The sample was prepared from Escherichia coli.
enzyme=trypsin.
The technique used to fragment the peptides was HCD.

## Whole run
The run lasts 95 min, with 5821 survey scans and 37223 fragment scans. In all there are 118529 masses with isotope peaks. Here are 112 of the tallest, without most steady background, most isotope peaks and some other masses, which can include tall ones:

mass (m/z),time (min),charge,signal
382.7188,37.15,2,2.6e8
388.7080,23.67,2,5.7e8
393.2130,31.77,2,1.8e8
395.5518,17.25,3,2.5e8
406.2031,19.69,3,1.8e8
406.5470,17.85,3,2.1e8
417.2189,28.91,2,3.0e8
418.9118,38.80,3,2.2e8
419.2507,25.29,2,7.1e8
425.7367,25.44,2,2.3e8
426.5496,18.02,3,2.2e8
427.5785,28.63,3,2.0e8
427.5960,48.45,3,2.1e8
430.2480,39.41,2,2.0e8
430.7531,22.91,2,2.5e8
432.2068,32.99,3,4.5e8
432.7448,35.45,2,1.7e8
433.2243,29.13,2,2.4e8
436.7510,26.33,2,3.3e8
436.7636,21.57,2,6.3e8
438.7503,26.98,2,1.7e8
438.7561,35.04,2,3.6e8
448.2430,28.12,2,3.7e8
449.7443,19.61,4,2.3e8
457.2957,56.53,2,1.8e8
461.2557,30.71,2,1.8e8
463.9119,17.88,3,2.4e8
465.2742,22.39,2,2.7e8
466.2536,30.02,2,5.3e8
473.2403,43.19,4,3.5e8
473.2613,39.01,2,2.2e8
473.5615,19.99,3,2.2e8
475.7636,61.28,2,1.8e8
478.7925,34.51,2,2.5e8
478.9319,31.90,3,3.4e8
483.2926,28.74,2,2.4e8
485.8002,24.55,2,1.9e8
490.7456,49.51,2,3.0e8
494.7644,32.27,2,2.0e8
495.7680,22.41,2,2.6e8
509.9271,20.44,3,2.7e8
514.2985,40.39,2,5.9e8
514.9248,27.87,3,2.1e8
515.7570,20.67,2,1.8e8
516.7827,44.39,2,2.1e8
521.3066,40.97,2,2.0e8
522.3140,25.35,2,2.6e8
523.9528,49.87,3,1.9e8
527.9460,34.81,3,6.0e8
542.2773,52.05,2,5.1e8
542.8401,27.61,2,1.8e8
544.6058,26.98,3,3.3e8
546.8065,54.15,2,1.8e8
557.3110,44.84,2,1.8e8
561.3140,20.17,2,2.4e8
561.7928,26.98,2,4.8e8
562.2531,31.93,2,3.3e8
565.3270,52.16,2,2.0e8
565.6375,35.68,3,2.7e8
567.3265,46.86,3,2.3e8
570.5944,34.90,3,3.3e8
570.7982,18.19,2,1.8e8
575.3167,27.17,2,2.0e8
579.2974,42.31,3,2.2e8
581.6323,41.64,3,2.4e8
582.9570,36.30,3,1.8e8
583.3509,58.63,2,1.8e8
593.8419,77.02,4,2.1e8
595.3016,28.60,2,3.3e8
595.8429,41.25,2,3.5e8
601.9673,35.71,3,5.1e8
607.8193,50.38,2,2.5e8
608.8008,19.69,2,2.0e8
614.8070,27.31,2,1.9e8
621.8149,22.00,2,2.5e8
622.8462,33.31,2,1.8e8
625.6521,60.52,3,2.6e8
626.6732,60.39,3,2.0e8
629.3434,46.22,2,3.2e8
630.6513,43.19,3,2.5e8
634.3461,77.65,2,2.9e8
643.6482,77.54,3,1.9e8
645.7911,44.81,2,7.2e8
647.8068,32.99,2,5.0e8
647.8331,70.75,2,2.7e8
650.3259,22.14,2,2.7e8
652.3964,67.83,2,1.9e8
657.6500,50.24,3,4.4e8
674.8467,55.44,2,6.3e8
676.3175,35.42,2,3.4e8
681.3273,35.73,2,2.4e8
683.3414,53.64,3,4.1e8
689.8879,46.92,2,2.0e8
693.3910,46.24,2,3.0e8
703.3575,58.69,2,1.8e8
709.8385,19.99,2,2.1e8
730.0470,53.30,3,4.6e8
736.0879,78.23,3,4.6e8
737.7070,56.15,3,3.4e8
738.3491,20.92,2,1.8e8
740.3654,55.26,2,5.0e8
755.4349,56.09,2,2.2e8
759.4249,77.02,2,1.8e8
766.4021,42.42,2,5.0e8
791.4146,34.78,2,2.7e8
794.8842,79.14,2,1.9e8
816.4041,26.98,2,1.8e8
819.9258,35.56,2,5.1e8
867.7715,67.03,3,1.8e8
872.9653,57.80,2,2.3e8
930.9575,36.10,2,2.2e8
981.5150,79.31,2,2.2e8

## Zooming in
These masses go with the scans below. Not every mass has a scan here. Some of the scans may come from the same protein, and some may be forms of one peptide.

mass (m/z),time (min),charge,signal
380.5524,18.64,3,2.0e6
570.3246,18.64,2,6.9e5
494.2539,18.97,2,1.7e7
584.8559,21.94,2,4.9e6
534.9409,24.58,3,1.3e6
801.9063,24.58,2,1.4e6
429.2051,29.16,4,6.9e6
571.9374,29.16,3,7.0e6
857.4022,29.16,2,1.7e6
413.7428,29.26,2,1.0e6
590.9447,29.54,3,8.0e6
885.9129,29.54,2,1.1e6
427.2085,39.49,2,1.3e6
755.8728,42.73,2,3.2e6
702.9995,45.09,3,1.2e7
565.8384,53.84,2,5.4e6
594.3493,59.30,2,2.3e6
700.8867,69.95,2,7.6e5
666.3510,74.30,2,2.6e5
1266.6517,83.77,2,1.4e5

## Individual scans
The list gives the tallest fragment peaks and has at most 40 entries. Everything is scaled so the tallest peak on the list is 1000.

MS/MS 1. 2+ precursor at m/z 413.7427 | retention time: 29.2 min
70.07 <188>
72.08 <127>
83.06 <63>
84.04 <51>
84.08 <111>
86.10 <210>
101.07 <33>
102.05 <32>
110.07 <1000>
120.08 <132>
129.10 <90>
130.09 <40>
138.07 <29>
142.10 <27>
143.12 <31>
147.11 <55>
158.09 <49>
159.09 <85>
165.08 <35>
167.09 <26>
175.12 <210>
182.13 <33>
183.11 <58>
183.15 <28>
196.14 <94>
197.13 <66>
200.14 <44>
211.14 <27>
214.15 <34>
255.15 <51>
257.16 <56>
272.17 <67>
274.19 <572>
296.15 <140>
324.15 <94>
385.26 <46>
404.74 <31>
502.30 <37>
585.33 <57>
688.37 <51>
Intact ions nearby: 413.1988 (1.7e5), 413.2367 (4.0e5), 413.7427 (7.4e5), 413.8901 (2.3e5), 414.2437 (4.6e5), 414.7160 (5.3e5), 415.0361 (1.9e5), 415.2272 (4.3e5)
Plausible peptides:
1) QLAELPR	95%
Annotation: 70.07: imm(P), 84.04: imm(E-H2O), 86.10: imm(L/I), 101.07: a(1), 102.05: imm(E), 158.09: y(1)-NH3, 175.12: y(1), 214.15: a(2), 255.15: y(2)-NH3, 272.17: y(2), 385.26: y(3), 404.74: precursor-H2O 2+, 585.33: y(5)

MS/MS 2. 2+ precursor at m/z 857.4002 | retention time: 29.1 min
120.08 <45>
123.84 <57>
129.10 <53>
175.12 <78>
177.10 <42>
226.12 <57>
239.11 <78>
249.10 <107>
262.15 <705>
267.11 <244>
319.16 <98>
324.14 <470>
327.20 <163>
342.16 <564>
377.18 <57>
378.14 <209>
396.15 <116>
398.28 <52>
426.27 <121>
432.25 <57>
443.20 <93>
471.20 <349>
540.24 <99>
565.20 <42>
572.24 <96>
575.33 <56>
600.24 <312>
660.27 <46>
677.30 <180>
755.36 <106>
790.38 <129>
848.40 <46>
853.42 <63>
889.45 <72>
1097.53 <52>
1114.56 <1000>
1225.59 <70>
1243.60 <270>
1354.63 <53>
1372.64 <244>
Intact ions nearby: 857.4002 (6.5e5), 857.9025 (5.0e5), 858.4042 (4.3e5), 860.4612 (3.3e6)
Plausible peptides:
1) GFHEEPQVLHYDSR	99%
Annotation: 120.08: imm(F), 175.12: y(1), 177.10: a(2), 226.12: int(PQ), 239.11: int(HE-CO), 249.10: int(HE-H2O), 262.15: y(2), 267.11: int(HE), 324.14: b(3)-H2O, 342.16: b(3), 377.18: y(3), 378.14: int(HEE-H2O), 396.15: int(HEE), 443.20: a(4), 471.20: b(4), 540.24: y(4), 572.24: a(5), 575.33: int(PQVLH), 600.24: b(5), 660.27: y(5)-NH3, 677.30: y(5), 755.36: y(12) 2+, 790.38: y(6), 848.40: precursor-H2O 2+, 889.45: y(7), 1097.53: y(9)-NH3, 1114.56: y(9), 1225.59: y(10)-H2O, 1243.60: y(10), 1354.63: y(11)-H2O, 1372.64: y(11)

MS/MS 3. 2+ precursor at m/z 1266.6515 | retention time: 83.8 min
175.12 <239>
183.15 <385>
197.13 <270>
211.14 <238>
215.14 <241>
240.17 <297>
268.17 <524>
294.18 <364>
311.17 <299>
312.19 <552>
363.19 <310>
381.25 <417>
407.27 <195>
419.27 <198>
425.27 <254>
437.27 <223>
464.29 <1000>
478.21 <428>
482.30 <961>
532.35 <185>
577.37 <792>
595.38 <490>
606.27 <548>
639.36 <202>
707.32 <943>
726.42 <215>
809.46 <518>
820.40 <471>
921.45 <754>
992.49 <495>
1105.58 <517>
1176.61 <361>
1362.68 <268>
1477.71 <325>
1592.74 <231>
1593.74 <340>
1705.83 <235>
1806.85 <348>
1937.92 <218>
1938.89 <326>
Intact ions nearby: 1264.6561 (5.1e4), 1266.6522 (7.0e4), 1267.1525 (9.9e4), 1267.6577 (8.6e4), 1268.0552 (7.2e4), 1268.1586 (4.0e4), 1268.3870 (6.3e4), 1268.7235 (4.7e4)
Plausible peptides:
1) [+57.0215]-LPLTLMTLDDWALATITGADSEK	75%
2) something else	25%
Annotation: 183.15: int(PL-CO), 197.13: int(LT-H2O), 211.14: int(PL), 215.14: int(LT), 240.17: a(2), 268.17: b(2), 294.18: int(PLT-H2O), 312.19: int(PLT), 363.19: y(3), 381.25: b(3), 425.27: int(PLTL), 464.29: b(4)-H2O, 478.21: y(4), 482.30: b(4), 577.37: b(5)-H2O, 595.38: b(5), 606.27: y(6), 707.32: y(7), 726.42: b(6), 809.46: b(7)-H2O, 820.40: y(8), 921.45: y(9), 992.49: y(10), 1105.58: y(11), 1176.61: y(12), 1362.68: y(13), 1477.71: y(14), 1592.74: y(15), 1593.74: y(15) isotope, 1705.83: y(16), 1806.85: y(17), 1937.92: y(18)

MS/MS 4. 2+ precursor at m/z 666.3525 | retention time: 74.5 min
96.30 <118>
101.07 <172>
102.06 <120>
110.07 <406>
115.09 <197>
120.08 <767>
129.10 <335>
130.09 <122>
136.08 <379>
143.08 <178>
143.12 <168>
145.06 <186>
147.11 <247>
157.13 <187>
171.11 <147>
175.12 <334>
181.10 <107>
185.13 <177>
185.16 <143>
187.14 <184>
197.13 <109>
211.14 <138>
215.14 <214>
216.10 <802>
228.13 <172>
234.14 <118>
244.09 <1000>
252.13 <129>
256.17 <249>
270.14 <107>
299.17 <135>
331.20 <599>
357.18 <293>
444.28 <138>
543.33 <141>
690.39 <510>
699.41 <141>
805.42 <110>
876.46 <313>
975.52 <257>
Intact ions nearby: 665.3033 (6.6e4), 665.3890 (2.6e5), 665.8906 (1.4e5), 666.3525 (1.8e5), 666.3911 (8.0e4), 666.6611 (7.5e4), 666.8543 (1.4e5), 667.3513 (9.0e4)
Plausible peptides:
1) [+57.0215]-DALVADFPGLTR	60%
2) D[+57.0215]ALVADFPGLTR	5%
3) something else	35%
Localization is not certain.
Annotation, assuming the first: 120.08: imm(F), 143.12: int(VA-CO), 145.06: a(1), 157.13: int(AL-CO), 171.11: int(VA), 175.12: y(1), 185.13: int(AL), 187.14: int(LT-CO), 197.13: int(LT-H2O), 215.14: int(LT), 216.10: a(2), 244.09: b(2), 357.18: b(3), 543.33: y(5), 690.39: y(6), 805.42: y(7), 876.46: y(8), 975.52: y(9)

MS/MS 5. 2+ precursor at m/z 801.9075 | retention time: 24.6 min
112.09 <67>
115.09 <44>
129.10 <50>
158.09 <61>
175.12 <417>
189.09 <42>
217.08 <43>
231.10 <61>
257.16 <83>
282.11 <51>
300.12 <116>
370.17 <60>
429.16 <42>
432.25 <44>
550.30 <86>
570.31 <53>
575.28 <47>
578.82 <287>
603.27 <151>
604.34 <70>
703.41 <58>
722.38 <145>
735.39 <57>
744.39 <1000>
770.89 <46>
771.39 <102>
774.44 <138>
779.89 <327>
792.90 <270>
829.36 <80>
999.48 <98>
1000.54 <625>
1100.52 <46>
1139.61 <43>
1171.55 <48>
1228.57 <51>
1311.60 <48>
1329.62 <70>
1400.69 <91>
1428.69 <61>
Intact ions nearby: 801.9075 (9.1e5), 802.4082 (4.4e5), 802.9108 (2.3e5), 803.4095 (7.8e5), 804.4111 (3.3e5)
Plausible peptides:
1) DTTERPEAVTAGTVR	99%
Annotation: 112.09: imm(R-NH3), 158.09: y(1)-NH3, 175.12: y(1), 189.09: a(2), 217.08: b(2), 231.10: int(TE), 257.16: y(2)-NH3, 300.12: b(3)-H2O, 429.16: b(4)-H2O, 432.25: y(4), 570.31: y(11)-NH3 2+, 575.28: a(5), 578.82: y(11) 2+, 603.27: b(5), 604.34: y(6), 703.41: y(7), 735.39: y(14)-H2O 2+, 744.39: y(14) 2+, 774.44: y(8), 792.90: precursor-H2O 2+, 829.36: b(7), 999.48: b(9), 1000.54: y(10), 1100.52: b(10), 1139.61: y(11)-NH3, 1171.55: b(11), 1228.57: b(12), 1311.60: b(13)-H2O, 1329.62: b(13), 1400.69: a(14), 1428.69: b(14)

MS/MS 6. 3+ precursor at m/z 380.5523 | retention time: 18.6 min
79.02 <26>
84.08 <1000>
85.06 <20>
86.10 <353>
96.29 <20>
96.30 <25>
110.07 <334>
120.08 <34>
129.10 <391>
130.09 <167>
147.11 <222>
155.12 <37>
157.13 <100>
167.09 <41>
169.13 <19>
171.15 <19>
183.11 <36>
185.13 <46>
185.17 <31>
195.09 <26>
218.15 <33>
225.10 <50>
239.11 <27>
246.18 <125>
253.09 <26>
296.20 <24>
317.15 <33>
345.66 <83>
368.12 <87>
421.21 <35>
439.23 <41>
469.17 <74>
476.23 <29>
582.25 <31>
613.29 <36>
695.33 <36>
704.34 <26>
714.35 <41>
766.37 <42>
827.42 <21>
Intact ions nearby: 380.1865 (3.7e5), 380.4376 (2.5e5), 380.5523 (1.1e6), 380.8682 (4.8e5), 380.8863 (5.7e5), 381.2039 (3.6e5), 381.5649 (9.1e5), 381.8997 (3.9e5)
Plausible peptides:
1) KALLTHDDVK	99%
Annotation: 84.08: imm(K-NH3), 86.10: imm(L/I), 110.07: imm(H), 129.10: y(1)-H2O, 130.09: y(1)-NH3, 147.11: y(1), 183.11: b(2)-NH3, 246.18: y(2), 296.20: b(3)-NH3, 368.12: int(HDD), 469.17: int(THDD), 476.23: y(4), 613.29: y(5), 714.35: y(6), 827.42: y(7)

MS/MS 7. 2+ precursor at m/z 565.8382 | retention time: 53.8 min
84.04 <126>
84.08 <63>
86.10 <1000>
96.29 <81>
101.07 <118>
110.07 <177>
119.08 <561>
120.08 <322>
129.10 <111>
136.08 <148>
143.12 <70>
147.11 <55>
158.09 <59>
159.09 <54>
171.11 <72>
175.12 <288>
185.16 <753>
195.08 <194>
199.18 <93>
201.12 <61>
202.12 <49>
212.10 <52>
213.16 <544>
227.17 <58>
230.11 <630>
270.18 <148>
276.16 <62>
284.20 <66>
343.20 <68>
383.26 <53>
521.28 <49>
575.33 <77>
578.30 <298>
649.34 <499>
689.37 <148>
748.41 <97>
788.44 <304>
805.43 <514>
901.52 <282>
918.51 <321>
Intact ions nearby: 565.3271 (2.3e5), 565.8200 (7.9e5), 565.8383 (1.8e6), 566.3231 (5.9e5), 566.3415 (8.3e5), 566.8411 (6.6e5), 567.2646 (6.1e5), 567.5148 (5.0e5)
Plausible peptides:
1) VLLGVAGFQAR	99%
Annotation: 84.04: imm(Q-NH3), 86.10: imm(L/I), 101.07: imm(Q), 120.08: imm(F), 143.12: int(LG-CO), 158.09: y(1)-NH3, 171.11: int(LG), 175.12: y(1), 185.16: a(2), 199.18: int(LL-CO), 213.16: b(2), 227.17: int(LL), 270.18: int(LGV), 284.20: int(LLG), 383.26: b(4), 521.28: y(4), 578.30: y(5), 649.34: y(6), 748.41: y(7), 805.43: y(8), 918.51: y(9)

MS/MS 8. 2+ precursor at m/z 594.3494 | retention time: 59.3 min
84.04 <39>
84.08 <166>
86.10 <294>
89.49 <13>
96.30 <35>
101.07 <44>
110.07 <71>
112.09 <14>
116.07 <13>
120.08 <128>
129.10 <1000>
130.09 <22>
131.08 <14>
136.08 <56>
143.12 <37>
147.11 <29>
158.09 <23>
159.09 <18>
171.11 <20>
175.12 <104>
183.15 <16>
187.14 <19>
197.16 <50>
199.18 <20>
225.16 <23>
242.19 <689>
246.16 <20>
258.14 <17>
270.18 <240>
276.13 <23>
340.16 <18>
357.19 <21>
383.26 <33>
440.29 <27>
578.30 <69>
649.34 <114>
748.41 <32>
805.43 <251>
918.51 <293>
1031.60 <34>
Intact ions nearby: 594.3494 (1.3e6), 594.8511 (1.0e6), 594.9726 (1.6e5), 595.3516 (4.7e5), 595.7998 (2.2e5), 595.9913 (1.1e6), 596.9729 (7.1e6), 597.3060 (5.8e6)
Relative to scan 7, this peptide measures about 57.02 Da heavier. Recurring here: that scan's y(1), y(5), y(6), y(7), y(8) and y(9). Moved by the same mass: scan 7's b(2) to 270.18, b(4) to 440.29.
Plausible peptides:
1) [+57.0215]-VLLGVAGFQAR	90%
Annotation: 84.04: imm(Q-NH3), 86.10: imm(L/I), 101.07: imm(Q), 112.09: imm(R-NH3), 120.08: imm(F), 129.10: a(1), 143.12: int(LG-CO), 158.09: y(1)-NH3, 171.11: int(LG), 175.12: y(1), 242.19: a(2), 246.16: y(2), 270.18: b(2), 276.13: int(FQ), 357.19: y(3)-NH3, 383.26: b(3), 440.29: b(4), 578.30: y(5), 649.34: y(6), 748.41: y(7), 805.43: y(8), 918.51: y(9), 1031.60: y(10)

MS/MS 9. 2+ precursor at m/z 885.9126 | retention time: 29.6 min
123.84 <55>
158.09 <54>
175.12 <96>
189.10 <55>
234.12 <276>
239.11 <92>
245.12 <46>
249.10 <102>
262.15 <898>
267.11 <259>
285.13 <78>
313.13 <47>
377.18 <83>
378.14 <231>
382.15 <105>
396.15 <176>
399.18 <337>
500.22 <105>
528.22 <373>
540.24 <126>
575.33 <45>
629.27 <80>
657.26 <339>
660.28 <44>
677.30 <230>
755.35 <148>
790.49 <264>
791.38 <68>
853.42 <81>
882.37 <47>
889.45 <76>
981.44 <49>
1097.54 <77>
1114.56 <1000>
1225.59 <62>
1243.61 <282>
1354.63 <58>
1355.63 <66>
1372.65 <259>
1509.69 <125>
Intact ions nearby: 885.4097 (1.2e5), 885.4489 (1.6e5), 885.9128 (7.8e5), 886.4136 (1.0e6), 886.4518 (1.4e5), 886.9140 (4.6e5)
Relative to scan 2, the neutral mass is about 57.02 Da heavier. The peaks in common include that scan's y(2), y(3), y(4), y(5), y(7), y(9), y(10) and y(11). Shifted by that mass: scan 2's b(3) to 399.18, b(4) to 528.22, b(5) to 657.26.
Plausible peptides:
1) [+57.0215]-GFHEEPQVLHYDSR	75%
2) something else	25%
Annotation: 158.09: y(1)-NH3, 175.12: y(1), 234.12: a(2), 239.11: int(HE-CO), 245.12: y(2)-NH3, 249.10: int(HE-H2O), 262.15: y(2), 267.11: int(HE), 285.13: int(FH), 377.18: y(3), 378.14: int(HEE-H2O), 396.15: int(HEE), 399.18: b(3), 500.22: a(4), 528.22: b(4), 540.24: y(4), 575.33: int(PQVLH), 629.27: a(5), 657.26: b(5), 660.28: y(5)-NH3, 677.30: y(5), 882.37: b(7), 889.45: y(7), 981.44: b(8), 1097.54: y(9)-NH3, 1114.56: y(9), 1225.59: y(10)-H2O, 1243.61: y(10), 1354.63: y(11)-H2O, 1355.63: y(11)-NH3, 1372.65: y(11)

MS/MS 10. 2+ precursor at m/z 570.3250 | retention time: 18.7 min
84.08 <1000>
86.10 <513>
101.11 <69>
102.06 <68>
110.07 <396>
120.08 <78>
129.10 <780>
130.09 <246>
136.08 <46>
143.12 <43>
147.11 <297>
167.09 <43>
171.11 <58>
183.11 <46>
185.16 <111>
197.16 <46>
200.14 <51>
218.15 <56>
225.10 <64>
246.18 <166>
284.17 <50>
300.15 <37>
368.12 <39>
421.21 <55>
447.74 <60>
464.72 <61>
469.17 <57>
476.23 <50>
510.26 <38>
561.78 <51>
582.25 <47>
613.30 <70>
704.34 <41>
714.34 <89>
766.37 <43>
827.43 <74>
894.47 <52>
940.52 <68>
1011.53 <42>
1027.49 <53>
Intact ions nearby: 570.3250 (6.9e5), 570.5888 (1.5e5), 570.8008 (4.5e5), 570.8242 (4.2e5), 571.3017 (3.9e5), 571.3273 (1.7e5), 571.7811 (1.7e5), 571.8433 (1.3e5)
The same neutral mass as scan 6, in a different charge state and at about the same time. Recurring here: that scan's y(1), y(2), y(4), y(5), y(6) and y(7).
Plausible peptides:
1) KALLTHDDVK	99%
Annotation: 84.08: imm(K-NH3), 86.10: imm(L/I), 101.11: a(1), 110.07: imm(H), 129.10: y(1)-H2O, 130.09: y(1)-NH3, 147.11: y(1), 183.11: b(2)-NH3, 200.14: b(2), 246.18: y(2), 368.12: int(HDD), 447.74: b(8) 2+, 469.17: int(THDD), 476.23: y(4), 613.30: y(5), 714.34: y(6), 827.43: y(7), 894.47: b(8), 940.52: y(8)

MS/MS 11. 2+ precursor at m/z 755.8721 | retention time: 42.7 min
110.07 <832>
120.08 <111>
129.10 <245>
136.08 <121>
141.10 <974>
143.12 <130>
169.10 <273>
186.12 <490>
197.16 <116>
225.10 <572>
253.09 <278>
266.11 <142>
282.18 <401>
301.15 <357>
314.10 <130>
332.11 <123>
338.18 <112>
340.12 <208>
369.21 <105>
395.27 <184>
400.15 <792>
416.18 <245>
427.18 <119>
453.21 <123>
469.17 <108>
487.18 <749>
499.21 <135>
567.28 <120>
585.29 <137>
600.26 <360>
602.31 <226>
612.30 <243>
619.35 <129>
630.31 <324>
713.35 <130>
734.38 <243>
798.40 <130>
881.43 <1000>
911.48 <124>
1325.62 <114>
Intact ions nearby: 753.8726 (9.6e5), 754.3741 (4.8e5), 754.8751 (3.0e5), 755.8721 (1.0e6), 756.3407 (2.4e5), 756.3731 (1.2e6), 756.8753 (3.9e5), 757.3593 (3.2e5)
Plausible peptides:
1) [+57.0215]-KDDTIPAIISHDE	80%
2) K[+57.0215]DDTIPAIISHDE	10%
Localization is not certain.
Annotation, assuming the first: 110.07: imm(H), 141.10: int(PA-CO), 169.10: int(PA), 186.12: b(1), 225.10: int(SH), 253.09: int(HD), 282.18: int(IPA), 301.15: b(2), 314.10: int(DDT-H2O), 332.11: int(DDT), 338.18: int(ISH), 340.12: int(SHD), 395.27: int(IPAI), 400.15: y(3), 416.18: b(3), 453.21: int(ISHD), 469.17: y(4)-H2O, 487.18: y(4), 499.21: b(4)-H2O, 600.26: y(5), 602.31: a(5), 612.30: b(5)-H2O, 619.35: int(PAIISH), 630.31: b(5), 713.35: y(6), 798.40: b(7), 881.43: y(8), 911.48: b(8), 1325.62: y(12)

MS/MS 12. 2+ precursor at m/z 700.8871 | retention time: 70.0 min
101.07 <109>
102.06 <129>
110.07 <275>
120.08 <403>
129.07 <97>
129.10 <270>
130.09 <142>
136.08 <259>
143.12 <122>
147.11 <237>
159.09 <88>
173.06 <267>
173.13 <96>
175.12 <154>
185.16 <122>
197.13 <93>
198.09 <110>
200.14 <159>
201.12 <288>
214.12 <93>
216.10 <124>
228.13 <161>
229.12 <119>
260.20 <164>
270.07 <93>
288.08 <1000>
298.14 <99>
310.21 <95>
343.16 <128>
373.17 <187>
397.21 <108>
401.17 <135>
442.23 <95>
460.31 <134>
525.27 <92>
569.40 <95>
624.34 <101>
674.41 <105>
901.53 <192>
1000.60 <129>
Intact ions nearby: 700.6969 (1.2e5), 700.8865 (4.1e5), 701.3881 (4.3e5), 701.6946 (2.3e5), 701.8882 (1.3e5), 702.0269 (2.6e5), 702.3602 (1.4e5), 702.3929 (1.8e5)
Plausible peptides:
1) DGDIVNIDVTVIK	99%
Annotation: 129.10: y(1)-H2O, 130.09: y(1)-NH3, 147.11: y(1), 173.06: b(2), 260.20: y(2), 270.07: b(3)-H2O, 288.08: b(3), 343.16: int(NID), 373.17: a(4), 401.17: b(4), 442.23: int(DIVN), 460.31: y(4), 674.41: y(6), 901.53: y(8), 1000.60: y(9)

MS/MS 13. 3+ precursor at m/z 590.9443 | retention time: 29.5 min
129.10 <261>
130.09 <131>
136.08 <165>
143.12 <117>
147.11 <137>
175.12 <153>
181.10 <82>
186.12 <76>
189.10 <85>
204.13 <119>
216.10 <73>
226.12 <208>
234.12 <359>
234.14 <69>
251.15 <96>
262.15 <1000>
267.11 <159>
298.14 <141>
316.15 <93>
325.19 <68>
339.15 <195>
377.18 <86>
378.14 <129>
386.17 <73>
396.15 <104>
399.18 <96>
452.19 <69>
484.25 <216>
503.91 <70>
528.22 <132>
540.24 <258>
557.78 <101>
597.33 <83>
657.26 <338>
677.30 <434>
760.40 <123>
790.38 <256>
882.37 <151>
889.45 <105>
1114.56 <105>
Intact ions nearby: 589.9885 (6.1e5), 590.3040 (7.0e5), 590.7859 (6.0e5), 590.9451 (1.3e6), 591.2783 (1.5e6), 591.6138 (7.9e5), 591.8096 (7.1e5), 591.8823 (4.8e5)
Relative to scan 2, this peptide measures about 57.03 Da heavier. Recurring here: that scan's y(1), y(2), y(3), y(4), y(5), y(6), y(7) and y(9). Shifted by that mass: scan 2's b(3) to 399.18, b(4) to 528.22, b(5) to 657.26.
Plausible peptides:
1) [+57.0215]-GFHEEPQVLHYDSR	60%
2) GFH[+57.0215]EEPQVLHYDSR	15%
3) something else	25%
Localization is not certain.
Annotation, assuming the first: 136.08: imm(Y), 175.12: y(1), 226.12: int(PQ), 234.12: a(2), 251.15: int(LH), 262.15: y(2), 267.11: int(HE), 325.19: int(PQV), 339.15: y(5) 2+, 377.18: y(3), 378.14: int(HEE-H2O), 396.15: int(HEE), 399.18: b(3), 503.91: y(12) 3+, 528.22: b(4), 540.24: y(4), 557.78: y(9) 2+, 657.26: b(5), 677.30: y(5), 790.38: y(6), 882.37: b(7), 889.45: y(7), 1114.56: y(9)

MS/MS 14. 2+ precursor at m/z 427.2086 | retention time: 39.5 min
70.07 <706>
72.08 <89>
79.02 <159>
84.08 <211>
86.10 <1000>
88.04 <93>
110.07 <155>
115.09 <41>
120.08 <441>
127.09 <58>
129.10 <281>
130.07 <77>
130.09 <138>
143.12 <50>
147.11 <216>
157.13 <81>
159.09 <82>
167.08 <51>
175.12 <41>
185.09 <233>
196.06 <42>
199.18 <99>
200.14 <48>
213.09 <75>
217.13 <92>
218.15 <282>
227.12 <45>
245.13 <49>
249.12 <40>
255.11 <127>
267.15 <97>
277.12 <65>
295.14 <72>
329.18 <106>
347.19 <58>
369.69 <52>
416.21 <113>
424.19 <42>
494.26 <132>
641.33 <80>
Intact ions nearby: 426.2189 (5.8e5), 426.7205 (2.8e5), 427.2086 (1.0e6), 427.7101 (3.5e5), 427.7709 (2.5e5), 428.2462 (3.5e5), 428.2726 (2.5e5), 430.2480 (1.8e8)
Plausible peptides:
1) DPFFEAK	99%
Annotation: 70.07: imm(P), 84.08: imm(K-NH3), 88.04: a(1), 120.08: imm(F), 129.10: y(1)-H2O, 130.09: y(1)-NH3, 147.11: y(1), 185.09: a(2), 200.14: y(2)-H2O, 213.09: b(2), 217.13: int(PF-CO), 218.15: y(2), 245.13: int(PF), 249.12: int(FE-CO), 267.15: int(FF-CO), 277.12: int(FE), 295.14: int(FF), 329.18: y(3)-H2O, 347.19: y(3), 369.69: y(6) 2+, 424.19: int(FFE), 494.26: y(4), 641.33: y(5)

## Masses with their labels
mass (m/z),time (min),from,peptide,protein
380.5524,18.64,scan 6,KALLTHDDVK,codA
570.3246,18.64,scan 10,KALLTHDDVK,codA
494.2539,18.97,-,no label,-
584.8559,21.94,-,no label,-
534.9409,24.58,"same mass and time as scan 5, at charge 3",DTTERPEAVTAGTVR,wecB
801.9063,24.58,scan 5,DTTERPEAVTAGTVR,wecB
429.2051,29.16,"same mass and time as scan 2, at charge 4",GFHEEPQVLHYDSR,map
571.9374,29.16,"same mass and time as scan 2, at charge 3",GFHEEPQVLHYDSR,map
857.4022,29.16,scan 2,GFHEEPQVLHYDSR,map
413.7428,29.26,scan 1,QLAELPR,hisD (or a close relative)
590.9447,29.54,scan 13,[+57.0215]-GFHEEPQVLHYDSR (uncertain),"map, if the peptide is right"
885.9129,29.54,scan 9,[+57.0215]-GFHEEPQVLHYDSR (uncertain),"map, if the peptide is right"
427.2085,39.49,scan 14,DPFFEAK,wecB
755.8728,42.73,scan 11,[+57.0215]-KDDTIPAIISHDE (site uncertain),map
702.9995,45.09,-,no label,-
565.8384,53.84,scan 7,VLLGVAGFQAR,ygfZ
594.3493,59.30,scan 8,[+57.0215]-VLLGVAGFQAR,ygfZ
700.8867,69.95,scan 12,DGDIVNIDVTVIK,map
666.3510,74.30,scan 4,[+57.0215]-DALVADFPGLTR (uncertain),"der, if the peptide is right"
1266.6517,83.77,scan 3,[+57.0215]-LPLTLMTLDDWALATITGADSEK (uncertain),"ygfZ, if the peptide is right"

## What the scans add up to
- Scans 2, 11 and 12: 3 peptides of Methionine aminopeptidase (map, P0AE20). These scans cover residues 90-102, 176-189 and 252-264 of its 264 residues. Scans 9 and 13 may belong here too.
- Scans 5 and 14: 2 peptides of UDP-N-acetylglucosamine 2-epimerase (wecB, Q8XAR8). These scans cover residues 26-32 and 309-323 of its 376 residues.